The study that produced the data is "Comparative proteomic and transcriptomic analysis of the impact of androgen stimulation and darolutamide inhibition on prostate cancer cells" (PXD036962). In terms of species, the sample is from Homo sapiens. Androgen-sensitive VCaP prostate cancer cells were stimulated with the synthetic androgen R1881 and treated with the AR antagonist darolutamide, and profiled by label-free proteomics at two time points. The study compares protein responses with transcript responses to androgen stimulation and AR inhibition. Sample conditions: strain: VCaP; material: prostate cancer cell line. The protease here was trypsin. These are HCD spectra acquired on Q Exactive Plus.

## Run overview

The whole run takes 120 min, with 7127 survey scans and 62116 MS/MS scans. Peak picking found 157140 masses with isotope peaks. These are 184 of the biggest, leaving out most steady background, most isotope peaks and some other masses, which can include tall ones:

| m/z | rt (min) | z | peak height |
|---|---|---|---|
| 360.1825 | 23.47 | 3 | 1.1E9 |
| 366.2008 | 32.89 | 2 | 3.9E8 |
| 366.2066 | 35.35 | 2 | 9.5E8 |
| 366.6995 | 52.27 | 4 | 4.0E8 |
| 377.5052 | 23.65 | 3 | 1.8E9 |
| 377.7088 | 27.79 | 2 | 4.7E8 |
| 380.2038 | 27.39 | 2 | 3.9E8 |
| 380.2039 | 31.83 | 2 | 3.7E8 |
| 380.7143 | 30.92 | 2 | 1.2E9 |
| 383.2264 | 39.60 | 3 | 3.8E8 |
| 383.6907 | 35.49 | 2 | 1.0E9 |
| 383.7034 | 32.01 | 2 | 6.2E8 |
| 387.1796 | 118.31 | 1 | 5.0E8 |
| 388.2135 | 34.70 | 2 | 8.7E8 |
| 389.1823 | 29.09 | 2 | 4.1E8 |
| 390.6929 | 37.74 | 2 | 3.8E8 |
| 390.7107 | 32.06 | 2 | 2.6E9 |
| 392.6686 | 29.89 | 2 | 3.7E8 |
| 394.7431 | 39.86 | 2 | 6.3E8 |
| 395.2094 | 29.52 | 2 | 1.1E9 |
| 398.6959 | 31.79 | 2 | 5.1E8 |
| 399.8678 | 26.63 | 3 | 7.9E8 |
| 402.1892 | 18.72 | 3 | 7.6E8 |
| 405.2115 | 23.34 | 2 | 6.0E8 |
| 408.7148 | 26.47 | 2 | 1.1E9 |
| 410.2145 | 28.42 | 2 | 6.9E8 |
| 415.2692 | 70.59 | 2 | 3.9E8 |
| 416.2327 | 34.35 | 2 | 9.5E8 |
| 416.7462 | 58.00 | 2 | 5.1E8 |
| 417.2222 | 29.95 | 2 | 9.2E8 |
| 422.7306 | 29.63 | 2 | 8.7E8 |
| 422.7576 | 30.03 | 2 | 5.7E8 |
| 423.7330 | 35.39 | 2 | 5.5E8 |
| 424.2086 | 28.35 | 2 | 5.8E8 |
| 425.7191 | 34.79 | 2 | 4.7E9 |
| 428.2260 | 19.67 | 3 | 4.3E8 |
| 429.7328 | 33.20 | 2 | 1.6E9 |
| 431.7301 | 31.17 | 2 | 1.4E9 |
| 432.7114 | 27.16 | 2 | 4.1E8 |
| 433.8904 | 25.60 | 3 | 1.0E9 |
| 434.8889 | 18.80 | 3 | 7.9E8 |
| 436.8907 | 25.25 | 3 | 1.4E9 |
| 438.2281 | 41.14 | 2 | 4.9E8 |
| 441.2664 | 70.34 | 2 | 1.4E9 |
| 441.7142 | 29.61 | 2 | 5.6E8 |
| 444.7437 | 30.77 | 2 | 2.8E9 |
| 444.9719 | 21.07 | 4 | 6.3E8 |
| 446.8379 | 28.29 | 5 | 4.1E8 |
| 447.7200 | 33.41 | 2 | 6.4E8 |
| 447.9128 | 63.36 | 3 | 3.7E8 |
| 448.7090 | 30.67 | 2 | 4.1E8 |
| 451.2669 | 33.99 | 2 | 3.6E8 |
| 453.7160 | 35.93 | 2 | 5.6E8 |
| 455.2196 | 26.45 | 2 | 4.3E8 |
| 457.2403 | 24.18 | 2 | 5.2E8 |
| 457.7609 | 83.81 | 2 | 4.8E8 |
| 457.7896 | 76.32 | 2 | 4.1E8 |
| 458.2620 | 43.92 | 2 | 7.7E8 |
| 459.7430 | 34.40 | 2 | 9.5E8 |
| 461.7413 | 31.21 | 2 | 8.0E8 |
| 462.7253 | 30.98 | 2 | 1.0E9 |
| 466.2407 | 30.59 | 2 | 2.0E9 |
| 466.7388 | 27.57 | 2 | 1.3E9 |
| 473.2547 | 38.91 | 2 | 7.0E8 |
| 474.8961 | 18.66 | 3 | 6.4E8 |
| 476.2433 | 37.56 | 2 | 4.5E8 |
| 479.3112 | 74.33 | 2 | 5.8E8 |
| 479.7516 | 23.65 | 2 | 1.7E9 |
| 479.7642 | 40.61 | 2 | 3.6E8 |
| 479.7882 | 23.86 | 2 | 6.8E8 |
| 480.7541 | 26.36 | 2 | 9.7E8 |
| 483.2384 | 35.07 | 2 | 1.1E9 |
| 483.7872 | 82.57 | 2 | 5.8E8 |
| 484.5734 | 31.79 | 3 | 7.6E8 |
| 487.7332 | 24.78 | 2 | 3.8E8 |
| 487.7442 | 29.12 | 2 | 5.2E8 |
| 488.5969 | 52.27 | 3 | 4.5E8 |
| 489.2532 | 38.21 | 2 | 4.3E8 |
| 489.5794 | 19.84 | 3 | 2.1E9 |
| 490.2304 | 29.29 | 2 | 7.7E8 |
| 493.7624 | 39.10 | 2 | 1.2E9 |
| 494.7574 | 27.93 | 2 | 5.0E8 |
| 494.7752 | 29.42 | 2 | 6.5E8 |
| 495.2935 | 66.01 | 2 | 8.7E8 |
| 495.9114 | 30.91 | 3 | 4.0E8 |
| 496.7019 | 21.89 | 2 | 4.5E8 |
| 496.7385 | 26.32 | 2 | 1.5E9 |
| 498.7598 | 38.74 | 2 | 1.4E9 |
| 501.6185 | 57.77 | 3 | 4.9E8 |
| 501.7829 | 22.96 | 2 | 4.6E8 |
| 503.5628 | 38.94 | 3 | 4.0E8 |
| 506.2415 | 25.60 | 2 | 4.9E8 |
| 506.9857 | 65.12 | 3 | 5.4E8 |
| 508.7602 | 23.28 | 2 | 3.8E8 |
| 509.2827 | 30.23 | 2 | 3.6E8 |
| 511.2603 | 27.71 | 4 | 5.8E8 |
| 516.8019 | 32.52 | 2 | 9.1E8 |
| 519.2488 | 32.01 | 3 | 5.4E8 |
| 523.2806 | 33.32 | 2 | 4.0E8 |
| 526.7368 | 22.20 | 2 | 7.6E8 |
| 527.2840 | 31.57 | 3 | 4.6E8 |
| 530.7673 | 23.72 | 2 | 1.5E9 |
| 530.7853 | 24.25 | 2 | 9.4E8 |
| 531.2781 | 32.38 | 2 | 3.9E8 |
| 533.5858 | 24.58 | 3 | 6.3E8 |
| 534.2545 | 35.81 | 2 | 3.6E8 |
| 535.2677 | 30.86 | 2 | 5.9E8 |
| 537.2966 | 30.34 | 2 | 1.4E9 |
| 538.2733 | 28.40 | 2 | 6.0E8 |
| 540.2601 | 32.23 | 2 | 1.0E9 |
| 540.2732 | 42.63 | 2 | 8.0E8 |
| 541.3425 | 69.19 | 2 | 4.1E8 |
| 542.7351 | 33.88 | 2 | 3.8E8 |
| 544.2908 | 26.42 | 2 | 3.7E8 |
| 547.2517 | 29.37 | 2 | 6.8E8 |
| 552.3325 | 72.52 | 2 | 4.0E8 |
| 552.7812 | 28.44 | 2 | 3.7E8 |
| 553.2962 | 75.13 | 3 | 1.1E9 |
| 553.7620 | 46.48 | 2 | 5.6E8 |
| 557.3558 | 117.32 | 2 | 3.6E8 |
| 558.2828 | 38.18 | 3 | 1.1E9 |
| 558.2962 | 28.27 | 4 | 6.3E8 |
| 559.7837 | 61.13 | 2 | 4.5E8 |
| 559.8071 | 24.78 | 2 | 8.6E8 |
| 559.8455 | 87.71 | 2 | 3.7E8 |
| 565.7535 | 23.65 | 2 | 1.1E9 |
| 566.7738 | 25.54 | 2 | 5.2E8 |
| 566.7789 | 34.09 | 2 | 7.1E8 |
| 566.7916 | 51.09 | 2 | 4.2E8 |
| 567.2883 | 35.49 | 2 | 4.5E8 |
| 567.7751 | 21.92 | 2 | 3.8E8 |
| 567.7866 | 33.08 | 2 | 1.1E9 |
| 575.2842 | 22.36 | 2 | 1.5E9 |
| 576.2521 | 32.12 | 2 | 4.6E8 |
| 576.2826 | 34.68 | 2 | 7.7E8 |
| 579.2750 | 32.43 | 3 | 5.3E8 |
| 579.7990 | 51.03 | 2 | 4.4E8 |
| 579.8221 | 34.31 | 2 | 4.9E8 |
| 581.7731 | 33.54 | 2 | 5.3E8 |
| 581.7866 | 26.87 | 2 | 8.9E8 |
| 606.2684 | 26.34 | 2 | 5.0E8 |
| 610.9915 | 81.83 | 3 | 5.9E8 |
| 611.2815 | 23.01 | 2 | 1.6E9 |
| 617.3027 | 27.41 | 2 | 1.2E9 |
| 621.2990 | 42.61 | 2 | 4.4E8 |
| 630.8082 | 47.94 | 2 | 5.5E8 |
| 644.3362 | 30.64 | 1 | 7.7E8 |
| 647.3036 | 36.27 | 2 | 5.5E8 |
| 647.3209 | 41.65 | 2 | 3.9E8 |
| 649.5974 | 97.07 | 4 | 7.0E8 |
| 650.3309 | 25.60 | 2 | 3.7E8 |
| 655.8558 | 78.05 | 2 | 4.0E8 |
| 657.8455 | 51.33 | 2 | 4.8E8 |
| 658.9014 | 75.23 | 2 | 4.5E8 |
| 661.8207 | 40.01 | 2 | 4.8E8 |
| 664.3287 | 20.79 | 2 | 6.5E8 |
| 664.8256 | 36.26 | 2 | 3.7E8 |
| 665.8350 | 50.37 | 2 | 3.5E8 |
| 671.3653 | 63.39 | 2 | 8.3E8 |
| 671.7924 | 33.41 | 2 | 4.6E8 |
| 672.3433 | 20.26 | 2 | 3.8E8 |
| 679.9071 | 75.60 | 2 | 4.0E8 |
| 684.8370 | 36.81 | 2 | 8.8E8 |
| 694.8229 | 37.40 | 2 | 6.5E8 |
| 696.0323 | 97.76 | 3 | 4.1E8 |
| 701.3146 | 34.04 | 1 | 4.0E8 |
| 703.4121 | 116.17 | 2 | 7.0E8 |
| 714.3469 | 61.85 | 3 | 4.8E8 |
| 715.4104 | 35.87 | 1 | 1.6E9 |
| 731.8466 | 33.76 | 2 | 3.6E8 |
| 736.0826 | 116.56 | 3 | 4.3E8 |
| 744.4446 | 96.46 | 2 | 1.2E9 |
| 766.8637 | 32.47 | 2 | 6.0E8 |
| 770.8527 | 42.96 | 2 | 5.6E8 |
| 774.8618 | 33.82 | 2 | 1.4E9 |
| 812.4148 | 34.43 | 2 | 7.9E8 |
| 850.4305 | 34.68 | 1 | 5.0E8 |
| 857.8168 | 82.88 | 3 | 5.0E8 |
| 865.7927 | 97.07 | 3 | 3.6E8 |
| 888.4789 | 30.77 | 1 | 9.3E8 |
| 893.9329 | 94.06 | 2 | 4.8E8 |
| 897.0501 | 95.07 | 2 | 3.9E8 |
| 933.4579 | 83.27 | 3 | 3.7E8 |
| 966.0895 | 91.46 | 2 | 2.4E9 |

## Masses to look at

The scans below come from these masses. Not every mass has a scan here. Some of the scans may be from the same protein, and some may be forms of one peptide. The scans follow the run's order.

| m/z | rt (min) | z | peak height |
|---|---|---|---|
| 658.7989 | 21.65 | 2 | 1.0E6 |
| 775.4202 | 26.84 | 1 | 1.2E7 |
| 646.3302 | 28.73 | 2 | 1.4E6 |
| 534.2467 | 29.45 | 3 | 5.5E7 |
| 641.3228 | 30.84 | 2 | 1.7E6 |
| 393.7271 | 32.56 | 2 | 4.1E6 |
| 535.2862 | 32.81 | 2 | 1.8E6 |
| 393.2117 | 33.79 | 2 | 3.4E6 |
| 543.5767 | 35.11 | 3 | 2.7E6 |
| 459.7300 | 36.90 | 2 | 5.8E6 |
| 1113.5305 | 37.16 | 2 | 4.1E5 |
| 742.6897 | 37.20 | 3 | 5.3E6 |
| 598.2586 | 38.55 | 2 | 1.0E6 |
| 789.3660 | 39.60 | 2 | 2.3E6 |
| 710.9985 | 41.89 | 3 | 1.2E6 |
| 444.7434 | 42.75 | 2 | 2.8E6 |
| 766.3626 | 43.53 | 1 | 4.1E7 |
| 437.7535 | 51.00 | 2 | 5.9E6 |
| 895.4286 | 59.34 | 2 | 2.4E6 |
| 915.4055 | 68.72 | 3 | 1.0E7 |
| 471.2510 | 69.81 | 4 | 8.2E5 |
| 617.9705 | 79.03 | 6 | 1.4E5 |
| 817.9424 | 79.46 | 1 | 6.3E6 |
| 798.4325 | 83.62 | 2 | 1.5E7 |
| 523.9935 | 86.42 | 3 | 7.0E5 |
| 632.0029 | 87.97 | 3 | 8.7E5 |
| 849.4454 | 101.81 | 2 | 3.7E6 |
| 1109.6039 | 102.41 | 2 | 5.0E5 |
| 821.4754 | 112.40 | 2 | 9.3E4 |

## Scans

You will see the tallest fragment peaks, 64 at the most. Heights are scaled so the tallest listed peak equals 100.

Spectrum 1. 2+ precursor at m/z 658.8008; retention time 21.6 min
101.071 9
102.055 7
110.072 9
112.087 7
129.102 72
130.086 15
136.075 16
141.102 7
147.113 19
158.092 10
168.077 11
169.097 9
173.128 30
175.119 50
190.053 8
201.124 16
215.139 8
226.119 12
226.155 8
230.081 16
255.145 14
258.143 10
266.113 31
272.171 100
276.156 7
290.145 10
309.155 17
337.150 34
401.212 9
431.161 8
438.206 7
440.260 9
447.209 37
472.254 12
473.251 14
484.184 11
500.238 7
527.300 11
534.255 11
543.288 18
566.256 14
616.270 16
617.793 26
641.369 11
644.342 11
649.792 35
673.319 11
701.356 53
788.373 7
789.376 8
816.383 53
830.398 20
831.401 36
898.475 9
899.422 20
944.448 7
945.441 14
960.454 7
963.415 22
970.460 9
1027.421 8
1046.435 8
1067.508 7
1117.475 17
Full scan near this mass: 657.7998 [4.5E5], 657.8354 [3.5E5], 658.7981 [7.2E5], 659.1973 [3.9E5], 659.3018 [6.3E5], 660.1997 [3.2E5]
ID: QGPAM(+15.99)DGTAAEPR, probability 0.99
Identified fragments: {"y2+": 272.171, "y8+": 816.383, "y7+": 701.356, "y1+": 175.119, "parent-H2O++": 649.792, "b4-NH3+": 337.150, "b3-NH3+": 266.113, "y9+": 963.415, "y9-CH4SO+": 899.422, "y5+": 543.288, "y11++": 566.256, "a3+": 255.145, "y4+": 472.254, "GPA internal": 226.119, "y11-CH4SO++": 534.255, "y6+": 644.342, "b5-NH3+": 484.184, "b2-H2O+": 168.077, "a2+": 158.092, "PA internal": 169.097, "y3+": 401.212, "a1+": 101.071, "y10-CH4SO+": 970.460, "b11-H2O+": 1027.421, "PAM(+15.99)D internal": 431.161, "PA-CO internal": 141.102, "y11-CH4SO+": 1067.508, "Imm-R-NH3": 112.087, "Imm-E": 102.055}

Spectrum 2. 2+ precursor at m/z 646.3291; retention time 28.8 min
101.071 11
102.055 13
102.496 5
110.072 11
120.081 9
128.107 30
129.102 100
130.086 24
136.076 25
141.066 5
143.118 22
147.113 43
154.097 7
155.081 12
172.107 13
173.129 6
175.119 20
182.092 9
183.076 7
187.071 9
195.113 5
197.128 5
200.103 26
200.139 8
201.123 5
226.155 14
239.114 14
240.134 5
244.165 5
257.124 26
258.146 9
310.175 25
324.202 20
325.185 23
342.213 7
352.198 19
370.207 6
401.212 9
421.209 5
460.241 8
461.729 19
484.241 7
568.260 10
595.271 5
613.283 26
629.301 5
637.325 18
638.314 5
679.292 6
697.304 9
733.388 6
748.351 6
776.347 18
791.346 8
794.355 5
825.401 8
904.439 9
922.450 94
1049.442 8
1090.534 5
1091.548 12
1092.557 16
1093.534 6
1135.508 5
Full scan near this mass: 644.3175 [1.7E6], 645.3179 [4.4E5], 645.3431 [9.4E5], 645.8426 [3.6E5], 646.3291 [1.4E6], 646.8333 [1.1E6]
ID: QAGIPKEEEYK, probability 0.99
Identified fragments: {"y1-H2O+": 129.102, "y7+": 922.450, "y1+": 147.113, "b3+": 257.124, "PKEEE internal": 613.283, "b2+": 200.103, "Imm-Y": 136.076, "y2+": 310.175, "y1-NH3+": 130.086, "b4-H2O+": 352.198, "y7++": 461.729, "parent-H2O++": 637.325, "PKEEEY internal": 776.347, "y9+": 1092.557, "PK internal": 226.155, "b3-H2O+": 239.114, "a2+": 172.107, "Imm-E": 102.055, "a1+": 101.071, "y4+": 568.260, "y5+": 697.304, "KE internal": 258.146, "b2-H2O+": 182.092, "y7-H2O+": 904.439, "y6+": 825.401, "b2-NH3+": 183.076, "a4+": 342.213, "PKEE internal": 484.241, "b4+": 370.207, "y5-H2O+": 679.292, "KE-H2O internal": 240.134, "y3-H2O+": 421.209}

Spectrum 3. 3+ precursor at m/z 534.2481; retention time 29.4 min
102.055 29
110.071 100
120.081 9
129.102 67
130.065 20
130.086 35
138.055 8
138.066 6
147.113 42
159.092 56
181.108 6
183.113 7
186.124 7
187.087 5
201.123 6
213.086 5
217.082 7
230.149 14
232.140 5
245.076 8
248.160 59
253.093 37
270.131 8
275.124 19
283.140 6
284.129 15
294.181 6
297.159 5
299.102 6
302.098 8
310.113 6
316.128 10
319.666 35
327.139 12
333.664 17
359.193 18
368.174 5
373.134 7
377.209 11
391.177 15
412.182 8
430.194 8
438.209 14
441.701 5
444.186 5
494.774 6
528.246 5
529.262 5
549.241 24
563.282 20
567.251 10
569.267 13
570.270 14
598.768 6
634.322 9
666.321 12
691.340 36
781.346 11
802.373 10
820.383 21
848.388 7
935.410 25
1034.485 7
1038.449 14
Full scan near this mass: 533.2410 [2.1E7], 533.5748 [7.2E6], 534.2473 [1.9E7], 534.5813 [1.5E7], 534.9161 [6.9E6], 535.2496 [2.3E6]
ID: HDGKEVDEGAWETK, probability 0.99
Identified fragments: {"Imm-H": 110.071, "y1-H2O+": 129.102, "y2+": 248.160, "Imm-W": 159.092, "y1+": 147.113, "b2+": 253.093, "y6+": 691.340, "y1-NH3+": 130.086, "Imm-E": 102.055, "y8+": 935.410, "b5-H2O+": 549.241, "y7+": 820.383, "y4+": 563.282, "b5-H2O++": 275.124, "y3-H2O+": 359.193, "b6++": 333.664, "b5++": 284.129, "b7++": 391.177, "y2-H2O+": 230.149, "b10+": 1038.449, "b4+": 438.209, "b6+": 666.321, "b7+": 781.346, "b5+": 567.251, "WE internal": 316.128, "y7-H2O+": 802.373, "y5+": 634.322, "DEG internal": 302.098, "DGKE internal": 430.194, "DE internal": 245.076, "GK internal": 186.124, "DE-CO internal": 217.082, "DEGA internal": 373.134, "y9+": 1034.485, "b3+": 310.113, "EGAW internal": 444.186, "parent-H2O+++": 528.246}

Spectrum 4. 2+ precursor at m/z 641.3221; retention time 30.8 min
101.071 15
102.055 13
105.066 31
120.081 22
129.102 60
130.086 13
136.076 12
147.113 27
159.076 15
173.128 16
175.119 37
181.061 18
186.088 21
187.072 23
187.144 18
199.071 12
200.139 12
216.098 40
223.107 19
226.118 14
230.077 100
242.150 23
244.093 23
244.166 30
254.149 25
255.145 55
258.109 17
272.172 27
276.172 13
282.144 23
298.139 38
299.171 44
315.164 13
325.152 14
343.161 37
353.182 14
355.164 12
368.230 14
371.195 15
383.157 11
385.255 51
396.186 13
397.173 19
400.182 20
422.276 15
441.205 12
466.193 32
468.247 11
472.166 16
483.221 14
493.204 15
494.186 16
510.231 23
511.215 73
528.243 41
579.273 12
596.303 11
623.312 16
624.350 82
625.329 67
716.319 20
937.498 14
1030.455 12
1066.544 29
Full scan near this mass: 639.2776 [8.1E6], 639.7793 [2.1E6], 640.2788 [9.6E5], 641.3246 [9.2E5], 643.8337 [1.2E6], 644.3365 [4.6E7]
ID: SQEDTEAVFKK, probability 0.90
Identified fragments: {"y1-H2O+": 129.102, "b2+": 216.098, "y9+": 1066.544, "y1+": 147.113, "Imm-F": 120.081, "Imm-Q": 101.071, "y3+": 422.276, "y8+": 937.498, "y1-NH3+": 130.086, "Imm-E": 102.055, "b2-NH3+": 199.071}

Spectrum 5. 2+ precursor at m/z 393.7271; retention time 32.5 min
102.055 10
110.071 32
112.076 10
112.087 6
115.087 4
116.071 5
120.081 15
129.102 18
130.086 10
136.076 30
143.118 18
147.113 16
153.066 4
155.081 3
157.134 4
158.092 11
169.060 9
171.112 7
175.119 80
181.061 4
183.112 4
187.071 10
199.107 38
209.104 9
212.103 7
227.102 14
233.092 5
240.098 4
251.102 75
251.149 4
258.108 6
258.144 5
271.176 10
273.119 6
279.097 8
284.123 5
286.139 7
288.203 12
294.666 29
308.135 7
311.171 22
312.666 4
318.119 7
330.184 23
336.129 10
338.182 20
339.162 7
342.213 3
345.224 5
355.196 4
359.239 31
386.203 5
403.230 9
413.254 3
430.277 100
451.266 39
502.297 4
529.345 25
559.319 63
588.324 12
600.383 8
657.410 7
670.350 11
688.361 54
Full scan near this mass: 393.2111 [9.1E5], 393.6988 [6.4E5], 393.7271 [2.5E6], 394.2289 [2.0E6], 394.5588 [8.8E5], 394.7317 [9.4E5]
ID: EGAVAALR, probability 0.99
Identified fragments: {"y4+": 430.277, "y1+": 175.119, "y3+": 359.239, "y5+": 529.345, "y2+": 288.203, "y1-NH3+": 158.092, "b2+": 187.071, "a1+": 102.055, "y2-NH3+": 271.176, "b2-H2O+": 169.060, "y6+": 600.383, "b4-H2O+": 339.162, "b3+": 258.108, "Imm-R-NH3": 112.087, "b3-H2O+": 240.098, "y4-NH3+": 413.254, "y3-NH3+": 342.213}

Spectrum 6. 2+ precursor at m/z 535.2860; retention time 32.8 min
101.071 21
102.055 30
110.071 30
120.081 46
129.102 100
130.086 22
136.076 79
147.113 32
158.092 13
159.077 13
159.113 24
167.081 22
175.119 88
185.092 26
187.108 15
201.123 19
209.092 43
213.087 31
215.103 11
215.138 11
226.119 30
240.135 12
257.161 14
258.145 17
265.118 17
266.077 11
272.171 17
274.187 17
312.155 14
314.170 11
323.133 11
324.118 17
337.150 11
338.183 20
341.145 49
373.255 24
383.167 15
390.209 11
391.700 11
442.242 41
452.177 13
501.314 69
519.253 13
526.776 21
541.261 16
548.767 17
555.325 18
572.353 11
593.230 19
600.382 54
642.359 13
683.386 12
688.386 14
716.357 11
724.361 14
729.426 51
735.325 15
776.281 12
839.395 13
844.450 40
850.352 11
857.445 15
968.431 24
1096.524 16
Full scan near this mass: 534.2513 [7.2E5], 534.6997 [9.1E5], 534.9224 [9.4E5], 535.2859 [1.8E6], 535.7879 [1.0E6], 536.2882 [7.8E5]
ID: KD(-18.01)DEVQVVR, probability 0.85
Identified fragments: {"y1+": 175.119, "y4+": 501.314, "y5+": 600.382, "y6+": 729.426, "b3+": 341.145, "b2-NH3+": 209.092, "y7+": 844.450, "b2+": 226.119, "Imm-E": 102.055, "y3+": 373.255, "parent-NH3++": 526.776, "Imm-Q": 101.071, "b3-NH3+": 324.118, "y2+": 274.187, "y2-NH3+": 257.161, "b4-H2O+": 452.177, "y1-NH3+": 158.092, "b3-H2O+": 323.133}

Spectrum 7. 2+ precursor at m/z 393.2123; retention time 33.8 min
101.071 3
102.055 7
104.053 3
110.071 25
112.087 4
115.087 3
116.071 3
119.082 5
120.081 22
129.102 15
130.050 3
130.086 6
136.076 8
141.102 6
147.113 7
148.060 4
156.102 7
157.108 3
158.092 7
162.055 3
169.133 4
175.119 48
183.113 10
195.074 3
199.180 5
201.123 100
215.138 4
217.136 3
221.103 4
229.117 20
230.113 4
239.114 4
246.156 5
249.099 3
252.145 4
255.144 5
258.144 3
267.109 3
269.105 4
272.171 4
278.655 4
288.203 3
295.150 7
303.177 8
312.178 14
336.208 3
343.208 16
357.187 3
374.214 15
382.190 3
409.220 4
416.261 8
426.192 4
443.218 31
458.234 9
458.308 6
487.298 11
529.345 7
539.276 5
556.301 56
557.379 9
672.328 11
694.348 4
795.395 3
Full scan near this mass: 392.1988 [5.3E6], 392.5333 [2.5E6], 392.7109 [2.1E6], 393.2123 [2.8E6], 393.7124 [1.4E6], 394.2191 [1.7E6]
ID: LDVDAPR, probability 0.99
Identified fragments: {"a2+": 201.123, "y1+": 175.119, "b2+": 229.117, "y3+": 343.208, "y6+": 672.328, "y4+": 458.234, "y1-NH3+": 158.092, "y2-NH3+": 255.144, "Imm-R-NH3": 112.087, "y2+": 272.171, "y1-H2O+": 157.108}

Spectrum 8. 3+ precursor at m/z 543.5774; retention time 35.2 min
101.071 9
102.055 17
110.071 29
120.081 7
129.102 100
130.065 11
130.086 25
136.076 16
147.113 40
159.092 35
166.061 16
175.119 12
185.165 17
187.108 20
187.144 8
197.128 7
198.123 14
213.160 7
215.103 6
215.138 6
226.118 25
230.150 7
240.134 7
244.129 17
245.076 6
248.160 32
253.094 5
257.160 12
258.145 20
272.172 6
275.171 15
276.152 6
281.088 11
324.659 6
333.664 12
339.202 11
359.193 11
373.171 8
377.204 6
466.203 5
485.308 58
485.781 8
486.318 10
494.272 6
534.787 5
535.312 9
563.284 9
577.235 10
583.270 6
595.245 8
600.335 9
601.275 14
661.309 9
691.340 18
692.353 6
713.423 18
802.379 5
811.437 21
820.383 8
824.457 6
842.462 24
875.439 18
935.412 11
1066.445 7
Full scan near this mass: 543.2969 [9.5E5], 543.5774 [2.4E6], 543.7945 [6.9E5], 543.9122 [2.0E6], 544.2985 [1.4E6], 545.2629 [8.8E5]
Against scan 3, this peptide measures about 27.99 Da heavier. The peaks in common include scan 3's y1+, y2+, y4+, y6+, y7+ and y8+. Moved by the same mass: that scan's b2+ to 281.088, b4+ to 466.203, b5+ to 595.245, b10+ to 1066.445.
ID: (+27.99)-HDGKEVDEGAWETK, probability 0.85
Identified fragments: {"y1-H2O+": 129.102, "y1+": 147.113, "Imm-W": 159.092, "y2+": 248.160, "Imm-H": 110.071, "y1-NH3+": 130.086, "y6+": 691.340, "Imm-E": 102.055, "b1+": 166.061, "b2+": 281.088, "y8+": 935.412, "y3-H2O+": 359.193, "b5-H2O+": 577.235, "y4+": 563.284, "b5+": 595.245, "y7+": 820.383, "y2-H2O+": 230.150, "b10+": 1066.445, "y3+": 377.204, "a2+": 253.094, "b4+": 466.203, "y7-H2O+": 802.379}

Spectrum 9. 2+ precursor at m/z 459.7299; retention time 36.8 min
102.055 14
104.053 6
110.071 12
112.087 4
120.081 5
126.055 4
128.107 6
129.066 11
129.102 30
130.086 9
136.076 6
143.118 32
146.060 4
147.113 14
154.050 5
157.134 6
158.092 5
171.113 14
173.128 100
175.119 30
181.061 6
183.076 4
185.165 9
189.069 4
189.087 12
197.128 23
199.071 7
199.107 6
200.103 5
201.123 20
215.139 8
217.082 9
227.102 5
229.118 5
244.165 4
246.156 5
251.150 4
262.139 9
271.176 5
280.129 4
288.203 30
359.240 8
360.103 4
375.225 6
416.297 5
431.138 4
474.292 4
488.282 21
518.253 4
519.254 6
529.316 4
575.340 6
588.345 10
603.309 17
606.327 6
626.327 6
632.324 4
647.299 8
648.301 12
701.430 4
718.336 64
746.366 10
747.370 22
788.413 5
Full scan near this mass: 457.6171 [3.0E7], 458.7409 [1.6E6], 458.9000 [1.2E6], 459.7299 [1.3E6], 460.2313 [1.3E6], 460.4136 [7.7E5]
ID: SIDDEALR, probability 0.99
Identified fragments: {"a2+": 173.128, "y6+": 718.336, "y1+": 175.119, "y2+": 288.203, "y4+": 488.282, "b2+": 201.123, "y5+": 603.309, "Imm-E": 102.055, "y3+": 359.240, "y2-NH3+": 271.176, "ID internal": 229.118, "y1-NH3+": 158.092, "DDE internal": 360.103, "DDEA internal": 431.138, "Imm-R-NH3": 112.087}

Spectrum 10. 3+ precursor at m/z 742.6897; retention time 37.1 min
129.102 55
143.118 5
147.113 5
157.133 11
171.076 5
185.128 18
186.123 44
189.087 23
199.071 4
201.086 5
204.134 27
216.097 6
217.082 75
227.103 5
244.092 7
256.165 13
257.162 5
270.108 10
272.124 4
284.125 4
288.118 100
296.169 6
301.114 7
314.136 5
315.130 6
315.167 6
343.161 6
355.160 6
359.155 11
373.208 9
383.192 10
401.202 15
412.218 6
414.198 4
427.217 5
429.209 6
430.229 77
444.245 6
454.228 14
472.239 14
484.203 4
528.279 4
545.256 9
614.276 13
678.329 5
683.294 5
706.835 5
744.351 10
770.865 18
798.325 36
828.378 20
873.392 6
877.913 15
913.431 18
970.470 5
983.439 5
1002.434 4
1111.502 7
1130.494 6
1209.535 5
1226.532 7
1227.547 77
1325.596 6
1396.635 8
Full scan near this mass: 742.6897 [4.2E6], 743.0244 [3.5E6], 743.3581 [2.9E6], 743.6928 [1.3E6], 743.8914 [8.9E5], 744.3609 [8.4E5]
ID: SEALAVDGAGKPGAEEAQDPEGK, probability 0.99
Identified fragments: {"b3+": 288.118, "y12+": 1227.547, "y4+": 430.229, "b2+": 217.082, "y1-H2O+": 129.102, "y2-H2O+": 186.123, "y2+": 204.134, "a2+": 189.087, "y17++": 828.378, "y19++": 913.431, "AL internal": 185.128, "y16++": 770.865, "y18++": 877.913, "b4+": 401.202, "b5-H2O+": 454.228, "b5+": 472.239, "y12++": 614.276, "ALA internal": 256.165, "AL-CO internal": 157.133, "b4-H2O+": 383.192, "b3-H2O+": 270.108, "y7+": 744.351, "y5+": 545.256, "a4+": 373.208, "QD internal": 244.092, "DGAG internal": 301.114, "AVDG internal": 343.161, "AQD internal": 315.130, "QD-CO internal": 216.097, "a5+": 444.245, "y11+": 1130.494, "y4-H2O+": 412.218, "PGAE internal": 355.160, "y3-H2O+": 315.167, "y8+": 873.392, "y14++": 706.835, "AGK internal": 257.162, "PE internal": 227.103, "y13++": 678.329, "y12-H2O+": 1209.535, "y1+": 147.113, "EA internal": 201.086, "PGAEE internal": 484.203, "b2-H2O+": 199.071, "y9+": 1002.434, "VDG internal": 272.124, "PEG internal": 284.125}

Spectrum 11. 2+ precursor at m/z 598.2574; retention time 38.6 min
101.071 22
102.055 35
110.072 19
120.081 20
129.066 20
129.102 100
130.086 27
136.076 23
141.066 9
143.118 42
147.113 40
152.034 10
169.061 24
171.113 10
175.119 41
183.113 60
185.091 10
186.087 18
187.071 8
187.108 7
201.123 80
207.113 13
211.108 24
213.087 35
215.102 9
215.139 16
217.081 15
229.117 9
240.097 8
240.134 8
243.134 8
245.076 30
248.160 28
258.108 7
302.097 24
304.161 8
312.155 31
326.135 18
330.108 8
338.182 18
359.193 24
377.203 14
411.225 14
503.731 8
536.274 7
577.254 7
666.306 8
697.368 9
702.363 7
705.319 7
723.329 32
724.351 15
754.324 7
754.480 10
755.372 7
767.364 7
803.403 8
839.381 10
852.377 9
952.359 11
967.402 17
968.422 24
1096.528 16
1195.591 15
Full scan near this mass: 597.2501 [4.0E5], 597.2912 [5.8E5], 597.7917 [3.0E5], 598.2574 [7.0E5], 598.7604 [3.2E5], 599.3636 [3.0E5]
Against scan 8, the neutral mass is about 433.21 Da lighter. Shared peaks include scan 8's y1+, y2+ and y3+.
ID: EVDEGAW(+31.99)ETK, probability 0.90
Identified fragments: {"y1-H2O+": 129.102, "a2+": 201.123, "y1+": 147.113, "a1+": 102.055, "y6+": 723.329, "y2+": 248.160, "y1-NH3+": 130.086, "y3-H2O+": 359.193, "DEG internal": 302.097, "b2-H2O+": 211.108, "b3-H2O+": 326.135, "y8+": 967.402, "y3+": 377.203, "b2+": 229.117, "y7+": 852.377, "y5+": 666.306, "EGA-H2O internal": 240.097, "y4-H2O+": 577.254, "EGA internal": 258.108, "y6-H2O+": 705.319}

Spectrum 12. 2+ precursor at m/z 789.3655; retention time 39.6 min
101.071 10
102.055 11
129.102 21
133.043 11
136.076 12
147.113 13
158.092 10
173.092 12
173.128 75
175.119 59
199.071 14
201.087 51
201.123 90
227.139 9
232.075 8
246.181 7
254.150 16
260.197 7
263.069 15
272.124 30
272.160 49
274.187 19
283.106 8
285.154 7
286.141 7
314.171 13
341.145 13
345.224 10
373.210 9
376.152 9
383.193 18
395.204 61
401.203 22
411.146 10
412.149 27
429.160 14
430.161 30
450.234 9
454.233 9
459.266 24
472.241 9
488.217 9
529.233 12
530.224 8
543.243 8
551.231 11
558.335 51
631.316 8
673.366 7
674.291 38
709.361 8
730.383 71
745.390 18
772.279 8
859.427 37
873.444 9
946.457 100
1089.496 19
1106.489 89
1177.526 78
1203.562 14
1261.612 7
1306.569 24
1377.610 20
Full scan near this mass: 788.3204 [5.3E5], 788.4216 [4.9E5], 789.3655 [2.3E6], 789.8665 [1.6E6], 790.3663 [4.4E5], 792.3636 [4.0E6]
ID: SLAEAC(+57.02)SEGDVNAVR, probability 0.99
Identified fragments: {"y9+": 946.457, "b2+": 201.123, "y10+": 1106.489, "y11+": 1177.526, "a2+": 173.128, "y7+": 730.383, "y1+": 175.119, "y5+": 558.335, "AE internal": 201.087, "b3+": 272.160, "y8+": 859.427, "AEA internal": 272.124, "y4+": 459.266, "y12+": 1306.569, "b4+": 401.203, "y13+": 1377.610, "y2+": 274.187, "b4-H2O+": 383.193, "b3-H2O+": 254.150, "LAE internal": 314.171, "AE-CO internal": 173.092, "Imm-C(cam)": 133.043, "Imm-E": 102.055, "y3+": 345.224, "y1-NH3+": 158.092, "b5-H2O+": 454.233, "b5+": 472.241, "a4+": 373.210, "AC(+57.02) internal": 232.075, "y6+": 673.366, "VNA internal": 285.154}

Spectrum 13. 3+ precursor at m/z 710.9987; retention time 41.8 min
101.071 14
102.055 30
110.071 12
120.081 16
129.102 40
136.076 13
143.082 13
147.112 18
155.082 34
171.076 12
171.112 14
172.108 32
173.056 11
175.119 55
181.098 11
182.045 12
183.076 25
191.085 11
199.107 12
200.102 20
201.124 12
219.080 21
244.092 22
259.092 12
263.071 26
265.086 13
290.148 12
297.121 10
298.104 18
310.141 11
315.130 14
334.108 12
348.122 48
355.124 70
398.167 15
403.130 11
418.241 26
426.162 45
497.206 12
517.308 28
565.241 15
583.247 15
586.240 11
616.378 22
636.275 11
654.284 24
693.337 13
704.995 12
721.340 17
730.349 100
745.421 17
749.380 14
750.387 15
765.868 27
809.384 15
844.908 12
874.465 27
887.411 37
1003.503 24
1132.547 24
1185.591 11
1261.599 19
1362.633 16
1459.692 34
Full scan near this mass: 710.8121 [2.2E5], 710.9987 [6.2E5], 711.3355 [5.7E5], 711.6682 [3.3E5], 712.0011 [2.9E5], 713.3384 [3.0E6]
ID: QADGAASAPTEEEEEVVKDR, probability 0.99
Identified fragments: {"y12++": 730.349, "b4-NH3+": 355.124, "y1+": 175.119, "b5-NH3+": 426.162, "y12+": 1459.692, "a2+": 172.108, "Imm-E": 102.055, "y4+": 517.308, "y13++": 765.868, "y7+": 874.465, "y3+": 418.241, "b2-NH3+": 183.076, "y9+": 1132.547, "b8-H2O+": 654.284, "y8+": 1003.503, "ADG internal": 244.092, "y5+": 616.378, "b2+": 200.102, "y10+": 1261.599, "b3-NH3+": 298.104, "y6+": 745.421, "y12-H2O++": 721.340, "y11+": 1362.633, "y14++": 809.384, "b7-H2O+": 583.247, "PT-CO internal": 171.112, "a1+": 101.071, "b3+": 315.130, "AA internal": 143.082, "EE internal": 259.092, "y15++": 844.908, "PT internal": 199.107, "parent-H2O+++": 704.995, "y2+": 290.148, "DG internal": 173.056, "PT-H2O internal": 181.098, "PTEEE internal": 586.240, "b3-H2O+": 297.121}

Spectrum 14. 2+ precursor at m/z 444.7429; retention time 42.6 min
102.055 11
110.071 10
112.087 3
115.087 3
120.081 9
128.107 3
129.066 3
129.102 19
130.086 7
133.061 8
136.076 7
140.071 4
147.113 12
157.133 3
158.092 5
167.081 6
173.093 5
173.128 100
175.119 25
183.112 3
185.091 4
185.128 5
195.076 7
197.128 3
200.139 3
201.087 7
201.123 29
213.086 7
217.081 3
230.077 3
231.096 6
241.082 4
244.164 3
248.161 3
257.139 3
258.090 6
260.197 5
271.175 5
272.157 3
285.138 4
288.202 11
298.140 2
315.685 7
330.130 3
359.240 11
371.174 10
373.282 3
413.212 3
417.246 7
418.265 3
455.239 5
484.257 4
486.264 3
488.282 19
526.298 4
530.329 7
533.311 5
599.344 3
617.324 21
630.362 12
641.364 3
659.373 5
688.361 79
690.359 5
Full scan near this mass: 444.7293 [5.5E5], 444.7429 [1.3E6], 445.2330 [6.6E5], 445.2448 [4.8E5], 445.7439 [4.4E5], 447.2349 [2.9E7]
ID: SLAEEALR, probability 0.99
Identified fragments: {"a2+": 173.128, "y6+": 688.361, "b2+": 201.123, "y1+": 175.119, "y5+": 617.324, "y4+": 488.282, "y2+": 288.202, "Imm-E": 102.055, "y3+": 359.240, "AE internal": 201.087, "AE-CO internal": 173.093, "y2-NH3+": 271.175, "LA internal": 185.128, "y1-NH3+": 158.092, "LA-CO internal": 157.133, "AEE internal": 330.130, "b3+": 272.157, "a3+": 244.164, "b2-H2O+": 183.112, "Imm-R-NH3": 112.087}

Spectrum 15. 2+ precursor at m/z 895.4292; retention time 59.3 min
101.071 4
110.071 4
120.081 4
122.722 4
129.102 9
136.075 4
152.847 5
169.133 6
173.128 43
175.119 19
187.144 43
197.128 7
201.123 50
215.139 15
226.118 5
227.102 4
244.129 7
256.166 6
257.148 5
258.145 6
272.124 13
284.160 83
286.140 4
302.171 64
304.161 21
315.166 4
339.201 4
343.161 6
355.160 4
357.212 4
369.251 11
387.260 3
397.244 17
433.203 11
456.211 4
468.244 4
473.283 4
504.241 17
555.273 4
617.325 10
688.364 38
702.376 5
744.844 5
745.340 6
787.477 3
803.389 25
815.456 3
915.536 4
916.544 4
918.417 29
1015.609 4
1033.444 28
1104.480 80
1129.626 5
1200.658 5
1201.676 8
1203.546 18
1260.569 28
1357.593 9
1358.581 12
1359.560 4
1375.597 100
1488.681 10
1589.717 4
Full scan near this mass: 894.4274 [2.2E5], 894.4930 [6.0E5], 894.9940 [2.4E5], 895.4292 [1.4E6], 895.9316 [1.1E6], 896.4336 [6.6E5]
ID: SLTIN(+0.98)GVADDDALAEER, probability 0.99
Identified fragments: {"y13+": 1375.597, "b3-H2O+": 284.160, "y10+": 1104.480, "b3+": 302.171, "b2+": 201.123, "a2+": 173.128, "LT-CO internal": 187.144, "y6+": 688.364, "y8+": 918.417, "y9+": 1033.444, "y12+": 1260.569, "y7+": 803.389, "y2+": 304.161, "y1+": 175.119, "y11+": 1203.546, "y4+": 504.241, "b4-H2O+": 397.244, "LT internal": 215.139, "N(+0.98)GV internal": 272.124, "y13-NH3+": 1358.581, "y3+": 433.203, "y14+": 1488.681, "y5+": 617.325, "y13-H2O+": 1357.593, "LT-H2O internal": 197.128, "y14++ M+1": 745.340, "N(+0.98)GVA internal": 343.161, "ALA internal": 256.166, "y14++": 744.844, "IN(+0.98)G internal": 286.140, "y15+": 1589.717}

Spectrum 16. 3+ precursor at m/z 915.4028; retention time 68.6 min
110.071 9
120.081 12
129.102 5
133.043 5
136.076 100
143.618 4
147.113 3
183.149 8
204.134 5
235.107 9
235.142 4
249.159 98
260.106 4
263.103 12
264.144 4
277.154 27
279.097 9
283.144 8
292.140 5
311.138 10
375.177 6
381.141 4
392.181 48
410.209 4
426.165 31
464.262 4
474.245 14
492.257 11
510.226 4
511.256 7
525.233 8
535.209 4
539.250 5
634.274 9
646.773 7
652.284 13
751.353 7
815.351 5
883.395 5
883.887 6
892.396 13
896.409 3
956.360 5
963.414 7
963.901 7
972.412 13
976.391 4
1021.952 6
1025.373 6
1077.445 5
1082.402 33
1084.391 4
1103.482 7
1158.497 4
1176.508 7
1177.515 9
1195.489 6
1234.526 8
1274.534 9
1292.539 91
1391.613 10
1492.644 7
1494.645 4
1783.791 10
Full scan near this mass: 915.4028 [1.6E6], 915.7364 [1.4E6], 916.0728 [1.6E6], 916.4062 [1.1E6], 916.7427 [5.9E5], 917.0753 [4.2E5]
ID: none found

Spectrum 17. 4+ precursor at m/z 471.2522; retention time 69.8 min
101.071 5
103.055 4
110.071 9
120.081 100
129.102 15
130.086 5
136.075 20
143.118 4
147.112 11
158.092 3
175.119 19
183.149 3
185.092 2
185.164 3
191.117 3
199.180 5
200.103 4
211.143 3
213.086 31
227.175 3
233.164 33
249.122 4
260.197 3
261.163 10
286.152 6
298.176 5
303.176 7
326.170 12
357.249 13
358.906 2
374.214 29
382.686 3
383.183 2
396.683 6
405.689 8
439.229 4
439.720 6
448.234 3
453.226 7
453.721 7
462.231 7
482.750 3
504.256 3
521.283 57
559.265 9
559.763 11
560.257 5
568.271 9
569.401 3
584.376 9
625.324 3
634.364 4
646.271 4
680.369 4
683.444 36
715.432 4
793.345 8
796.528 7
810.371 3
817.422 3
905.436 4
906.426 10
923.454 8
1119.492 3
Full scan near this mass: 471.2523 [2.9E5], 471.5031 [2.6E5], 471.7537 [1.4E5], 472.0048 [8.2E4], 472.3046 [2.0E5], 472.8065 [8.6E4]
ID: QIM(+15.99)HHFIPDLLFAQR, probability 0.99
Identified fragments: {"Imm-F": 120.081, "y4+": 521.283, "PD internal": 213.086, "y3+": 374.214, "y1+": 175.119, "IPD internal": 326.170, "b9-NH3++": 559.763, "b7-NH3+": 906.426, "b9-H2O++": 559.265, "Imm-H": 110.071, "b9++": 568.271, "b6++": 405.689, "b6-NH3+": 793.345, "b7+": 923.454, "b7-NH3++": 453.721, "b7++": 462.231, "b7-H2O++": 453.226, "y2+": 303.176, "y2-NH3+": 286.152, "b6-H2O++": 396.683, "a1+": 101.071, "LL-CO internal": 199.180, "AQ internal": 200.103, "b7-H2O+": 905.436, "b5-NH3+": 646.271, "y5+": 634.364, "y4-NH3+": 504.256, "IP internal": 211.143, "b6+": 810.371, "LL internal": 227.175, "IP-CO internal": 183.149, "y1-NH3+": 158.092, "PD-CO internal": 185.092}

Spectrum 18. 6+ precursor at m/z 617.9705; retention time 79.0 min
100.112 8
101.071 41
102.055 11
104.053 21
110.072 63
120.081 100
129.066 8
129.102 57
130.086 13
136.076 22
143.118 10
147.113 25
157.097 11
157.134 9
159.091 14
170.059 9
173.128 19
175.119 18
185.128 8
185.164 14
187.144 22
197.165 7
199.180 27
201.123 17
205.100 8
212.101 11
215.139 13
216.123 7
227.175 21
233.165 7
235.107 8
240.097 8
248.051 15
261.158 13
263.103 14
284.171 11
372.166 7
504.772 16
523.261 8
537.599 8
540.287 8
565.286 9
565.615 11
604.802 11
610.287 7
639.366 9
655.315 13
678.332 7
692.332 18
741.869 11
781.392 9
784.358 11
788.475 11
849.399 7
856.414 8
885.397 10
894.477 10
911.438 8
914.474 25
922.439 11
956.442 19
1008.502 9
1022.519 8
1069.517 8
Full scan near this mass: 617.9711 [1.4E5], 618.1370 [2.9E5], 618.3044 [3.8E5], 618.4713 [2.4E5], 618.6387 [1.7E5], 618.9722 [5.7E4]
ID: KIDAFQHMQHFVQTMQQQAQHAIATEDQQHK, probability 0.90
Identified fragments: {"Imm-F": 120.081, "Imm-H": 110.072, "y1-H2O+": 129.102, "Imm-Q": 101.071, "y1+": 147.113, "Imm-M": 104.053, "y8+": 956.442, "b11++": 692.332, "y1-NH3+": 130.086, "y5+": 655.315, "y6+": 784.358, "b12++": 741.869, "y16-NH3++": 922.439, "y2+": 284.171, "Imm-E": 102.055, "y7+": 885.397, "y4-NH3+": 523.261, "y4+": 540.287, "b13+++": 537.599, "y23+++": 911.438, "b14++": 856.414, "y9+": 1069.517, "b10-NH3++": 610.287}

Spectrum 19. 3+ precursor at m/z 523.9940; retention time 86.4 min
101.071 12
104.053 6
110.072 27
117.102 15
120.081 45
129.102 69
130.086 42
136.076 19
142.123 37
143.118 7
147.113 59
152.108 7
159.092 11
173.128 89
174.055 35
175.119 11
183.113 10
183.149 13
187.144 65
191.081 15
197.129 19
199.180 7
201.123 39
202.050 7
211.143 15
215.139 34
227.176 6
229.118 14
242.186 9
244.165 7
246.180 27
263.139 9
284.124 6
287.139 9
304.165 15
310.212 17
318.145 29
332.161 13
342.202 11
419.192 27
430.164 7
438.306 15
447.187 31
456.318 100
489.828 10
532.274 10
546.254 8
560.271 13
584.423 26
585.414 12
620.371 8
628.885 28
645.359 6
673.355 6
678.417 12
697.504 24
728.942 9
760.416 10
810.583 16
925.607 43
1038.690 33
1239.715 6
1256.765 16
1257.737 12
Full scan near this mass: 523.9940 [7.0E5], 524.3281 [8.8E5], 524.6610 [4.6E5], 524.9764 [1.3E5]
ID: ITVW(+31.99)LDLLKPIVK, probability 0.90
Identified fragments: {"y4+": 456.318, "TV-CO internal": 173.128, "y1-H2O+": 129.102, "a2+": 187.144, "y1+": 147.113, "y8+": 925.607, "y1-NH3+": 130.086, "TV internal": 201.123, "b2+": 215.139, "y9+": 1038.690, "W(+31.99)LD internal": 447.187, "VW(+31.99) internal": 318.145, "y10++": 628.885, "TVW(+31.99) internal": 419.192, "y2+": 246.180, "y6+": 697.504, "b2-H2O+": 197.129, "PIV internal": 310.212, "y10+": 1256.765, "y7+": 810.583, "PI internal": 211.143, "W(+31.99)L-CO internal": 304.165, "y4-H2O+": 438.306, "LD internal": 229.118, "PI-CO internal": 183.149, "W(+31.99)L internal": 332.161, "W(+31.99)LDL internal": 560.271, "y11++": 678.417, "LDL internal": 342.202, "Imm-W": 159.092, "TV-H2O internal": 183.113, "b4+": 532.274, "LK internal": 242.186, "y12++": 728.942, "y10-NH3++": 620.371, "VW(+31.99)LD internal": 546.254, "LL-CO internal": 199.180, "b5+": 645.359, "LL internal": 227.176}

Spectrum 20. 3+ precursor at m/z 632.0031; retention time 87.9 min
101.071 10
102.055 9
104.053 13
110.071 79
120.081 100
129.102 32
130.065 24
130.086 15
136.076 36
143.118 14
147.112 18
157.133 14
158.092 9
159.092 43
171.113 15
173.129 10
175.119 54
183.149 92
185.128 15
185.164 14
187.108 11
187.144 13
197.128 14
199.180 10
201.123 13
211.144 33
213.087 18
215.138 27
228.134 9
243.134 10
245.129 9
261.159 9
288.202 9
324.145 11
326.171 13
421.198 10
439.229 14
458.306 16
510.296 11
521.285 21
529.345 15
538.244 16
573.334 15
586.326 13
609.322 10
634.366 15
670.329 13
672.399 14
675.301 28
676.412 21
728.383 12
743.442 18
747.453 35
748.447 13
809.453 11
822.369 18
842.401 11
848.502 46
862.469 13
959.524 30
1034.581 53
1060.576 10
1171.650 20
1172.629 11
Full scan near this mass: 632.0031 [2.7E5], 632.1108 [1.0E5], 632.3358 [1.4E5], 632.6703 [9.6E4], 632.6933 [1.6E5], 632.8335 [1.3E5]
Against scan 17, the neutral mass is about 12.01 Da heavier. Recurring here: scan 17's y1+, y4+ and y5+. Moved by the same mass: scan 17's b6+ to 822.369.
ID: (+27.99)-QIMHHFIPDLLFAQR, probability 0.80
Identified fragments: {"Imm-F": 120.081, "Imm-H": 110.071, "y1+": 175.119, "y6+": 747.453, "y8+": 959.524, "b5+": 675.301, "y4+": 521.285, "b6+": 822.369, "b4+": 538.244, "y5+": 634.366, "IPD internal": 326.171, "Imm-M": 104.053, "y7+": 862.469, "PDLLF internal": 586.326, "Imm-Q": 101.071, "y1-NH3+": 158.092}
Apparently also in the isolation window: PLNNPWHWTAFAGILR (3+, m/z 631.67): b2+ 211.144, y2+ 288.202, b4+ 439.229, y4+ 458.306, y5+ 529.345, y6+ 676.412, y8+ 848.502, y9+ 1034.581

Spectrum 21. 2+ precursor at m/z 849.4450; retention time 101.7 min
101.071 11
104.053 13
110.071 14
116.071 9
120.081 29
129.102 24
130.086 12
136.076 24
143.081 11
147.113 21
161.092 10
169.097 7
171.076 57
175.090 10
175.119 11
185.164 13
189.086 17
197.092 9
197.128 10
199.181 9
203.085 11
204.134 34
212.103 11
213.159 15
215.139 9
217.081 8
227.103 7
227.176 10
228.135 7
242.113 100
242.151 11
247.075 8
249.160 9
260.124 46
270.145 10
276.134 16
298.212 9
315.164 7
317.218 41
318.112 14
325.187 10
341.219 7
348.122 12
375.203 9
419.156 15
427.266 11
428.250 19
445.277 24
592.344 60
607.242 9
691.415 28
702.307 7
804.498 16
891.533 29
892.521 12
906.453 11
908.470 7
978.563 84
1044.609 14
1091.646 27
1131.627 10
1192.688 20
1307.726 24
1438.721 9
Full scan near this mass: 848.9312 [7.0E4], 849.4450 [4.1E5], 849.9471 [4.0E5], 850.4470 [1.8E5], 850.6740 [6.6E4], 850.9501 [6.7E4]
ID: STAMDTLSSLVFQLGK, probability 0.99
Identified fragments: {"b3-H2O+": 242.113, "y9+": 978.563, "y5+": 592.344, "b2-H2O+": 171.076, "b3+": 260.124, "y3+": 317.218, "y2+": 204.134, "y8+": 891.533, "Imm-F": 120.081, "y6+": 691.415, "y10+": 1091.646, "y1-H2O+": 129.102, "y12+": 1307.726, "y4+": 445.277, "y1+": 147.113, "y11+": 1192.688, "y4-NH3+": 428.250, "b2+": 189.086, "y7+": 804.498, "FQ internal": 276.134, "LV internal": 213.159, "AMD internal": 318.112, "LV-CO internal": 185.164, "Imm-M": 104.053, "MDT internal": 348.122, "y1-NH3+": 130.086, "QL internal": 242.151, "y4-H2O+": 427.266, "Imm-Q": 101.071, "AM internal": 203.085, "a2+": 161.092, "AM-CO internal": 175.090, "TL-H2O internal": 197.128, "TL internal": 215.139, "b6+": 607.242, "VFQ internal": 375.203, "DT internal": 217.081, "MD internal": 247.075, "b7-H2O+": 702.307}

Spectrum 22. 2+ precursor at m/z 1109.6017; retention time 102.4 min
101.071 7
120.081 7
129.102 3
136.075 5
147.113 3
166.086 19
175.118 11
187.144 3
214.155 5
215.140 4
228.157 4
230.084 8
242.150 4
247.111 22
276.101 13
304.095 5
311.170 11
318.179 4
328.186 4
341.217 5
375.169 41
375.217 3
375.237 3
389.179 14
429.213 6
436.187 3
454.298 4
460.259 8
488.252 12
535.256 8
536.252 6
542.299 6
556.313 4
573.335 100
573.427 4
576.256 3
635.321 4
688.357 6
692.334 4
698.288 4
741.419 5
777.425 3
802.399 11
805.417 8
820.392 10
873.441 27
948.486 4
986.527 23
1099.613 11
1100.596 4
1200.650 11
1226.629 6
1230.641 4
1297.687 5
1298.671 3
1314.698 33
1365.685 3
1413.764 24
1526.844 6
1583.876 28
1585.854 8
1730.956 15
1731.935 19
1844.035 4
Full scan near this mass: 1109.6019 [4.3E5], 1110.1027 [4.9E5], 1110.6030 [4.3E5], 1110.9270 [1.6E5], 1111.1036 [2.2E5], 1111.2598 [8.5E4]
ID: VM(+15.99)QLFGLVNTLLANDPTSLR, probability 0.99
Identified fragments: {"y5+": 573.335, "b3+": 375.169, "y12+": 1314.698, "y15+": 1583.876, "y8+": 873.441, "y13+": 1413.764, "y9+": 986.527, "b2+": 247.111, "y16+": 1730.956, "M(+15.99)Q internal": 276.101, "b4+": 488.252, "y1+": 175.118, "y7+": 802.399, "y10+": 1099.613, "y11+": 1200.650, "b3-CH4SO+": 311.170, "a4+": 460.259, "b7+": 805.417, "Imm-Q": 101.071, "Imm-F": 120.081, "M(+15.99)QLF internal": 536.252, "y6+": 688.357, "y14+": 1526.844, "QL-CO internal": 214.155, "y12-NH3+": 1297.687, "b6+": 692.334, "y17+": 1844.035, "y5-NH3+": 556.313, "b5+": 635.321, "QL internal": 242.150, "TL internal": 215.140, "parent-H2O++": 1100.596, "LFG internal": 318.179, "TL-CO internal": 187.144, "y3+": 375.237, "a7+": 777.425}

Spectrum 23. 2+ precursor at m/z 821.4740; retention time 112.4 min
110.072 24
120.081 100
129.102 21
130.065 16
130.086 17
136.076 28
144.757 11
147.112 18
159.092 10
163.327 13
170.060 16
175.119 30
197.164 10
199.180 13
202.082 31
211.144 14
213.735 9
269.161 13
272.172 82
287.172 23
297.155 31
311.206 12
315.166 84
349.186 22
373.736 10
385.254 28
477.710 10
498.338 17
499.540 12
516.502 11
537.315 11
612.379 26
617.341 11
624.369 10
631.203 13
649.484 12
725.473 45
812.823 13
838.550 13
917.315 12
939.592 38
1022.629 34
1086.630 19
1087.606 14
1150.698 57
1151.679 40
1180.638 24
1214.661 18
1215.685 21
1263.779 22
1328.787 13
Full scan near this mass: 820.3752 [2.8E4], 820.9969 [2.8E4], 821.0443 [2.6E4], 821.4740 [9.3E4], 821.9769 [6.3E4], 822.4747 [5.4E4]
ID: NSLIQM(+15.99)TILNLLPR, probability 0.99
Identified fragments: {"b3+": 315.166, "y2+": 272.172, "y10-CH4SO+": 1150.698, "y6+": 725.473, "y8+": 939.592, "y9-CH4SO+": 1022.629, "b2+": 202.082, "b3-H2O+": 297.155, "y1+": 175.119, "y3+": 385.254, "y5+": 612.379, "a3+": 287.172, "y11-CH4SO+": 1263.779, "y9+": 1086.630, "y4+": 498.338, "y7+": 838.550}

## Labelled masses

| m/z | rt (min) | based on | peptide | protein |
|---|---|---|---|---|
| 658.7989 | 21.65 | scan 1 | QGPAM(+15.99)DGTAAEPR | PDPK1 (or a close relative) |
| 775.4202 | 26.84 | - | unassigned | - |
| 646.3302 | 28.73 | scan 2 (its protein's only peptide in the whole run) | QAGIPKEEEYK | TRAPPC1 (rests on one peptide) |
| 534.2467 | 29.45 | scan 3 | HDGKEVDEGAWETK | MTDH |
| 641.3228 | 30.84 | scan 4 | SQEDTEAVFKK | UTP6 |
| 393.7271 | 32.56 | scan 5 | EGAVAALR | MTOR |
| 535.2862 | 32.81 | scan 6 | KD(-18.01)DEVQVVR | RPL26 (or a close relative) |
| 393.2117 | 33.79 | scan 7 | LDVDAPR | SEC14L1 |
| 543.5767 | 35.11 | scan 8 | (+27.99)-HDGKEVDEGAWETK | MTDH |
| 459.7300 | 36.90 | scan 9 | SIDDEALR | MTMR9 |
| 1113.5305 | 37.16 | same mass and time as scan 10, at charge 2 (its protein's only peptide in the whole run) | SEALAVDGAGKPGAEEAQDPEGK | CHGA (rests on one peptide) |
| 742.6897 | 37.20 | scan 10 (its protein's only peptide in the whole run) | SEALAVDGAGKPGAEEAQDPEGK | CHGA (rests on one peptide) |
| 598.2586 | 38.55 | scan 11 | EVDEGAW(+31.99)ETK | MTDH |
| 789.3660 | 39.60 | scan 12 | SLAEAC(+57.02)SEGDVNAVR | ANKRD17 |
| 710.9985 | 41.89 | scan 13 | QADGAASAPTEEEEEVVKDR | FARP1 |
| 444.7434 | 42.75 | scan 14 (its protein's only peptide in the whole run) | SLAEEALR | FBXO45 (rests on one peptide) |
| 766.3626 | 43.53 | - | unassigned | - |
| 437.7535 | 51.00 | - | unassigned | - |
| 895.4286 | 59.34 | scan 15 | SLTIN(+0.98)GVADDDALAEER | DNAJB6 |
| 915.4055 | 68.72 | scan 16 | unassigned | - |
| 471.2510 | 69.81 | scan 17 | QIM(+15.99)HHFIPDLLFAQR | SIN3A |
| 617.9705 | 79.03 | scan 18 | KIDAFQHMQHFVQTMQQQAQHAIATEDQQHK | MTOR |
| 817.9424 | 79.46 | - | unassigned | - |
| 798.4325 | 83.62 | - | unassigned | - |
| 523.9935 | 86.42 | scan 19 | ITVW(+31.99)LDLLKPIVK | FARP1 |
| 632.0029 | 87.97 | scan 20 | (+27.99)-QIMHHFIPDLLFAQR (uncertain) | SIN3A, if the peptide is right |
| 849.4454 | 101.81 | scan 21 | STAMDTLSSLVFQLGK | MTOR |
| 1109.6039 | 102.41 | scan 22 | VM(+15.99)QLFGLVNTLLANDPTSLR | MTOR |
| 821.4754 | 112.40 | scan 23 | NSLIQM(+15.99)TILNLLPR | MTOR |

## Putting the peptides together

- Scans 3, 8 and 11: 2 peptides of Protein LYRIC (MTDH, Q86UE4). These scans cover residues 182-195 of its 582 residues.
- Scans 5, 18, 21, 22 and 23: 5 peptides of Serine/threonine-protein kinase mTOR (MTOR, P42345). These scans cover residues 207-214, 385-398, 1171-1186, 1710-1740 and 2198-2217 of its 2549 residues.
- Scans 13 and 19: 2 peptides of FERM, ARHGEF and pleckstrin domain-containing protein 1 (FARP1, Q9Y4F1). These scans cover residues 91-103 and 439-458 of its 1045 residues.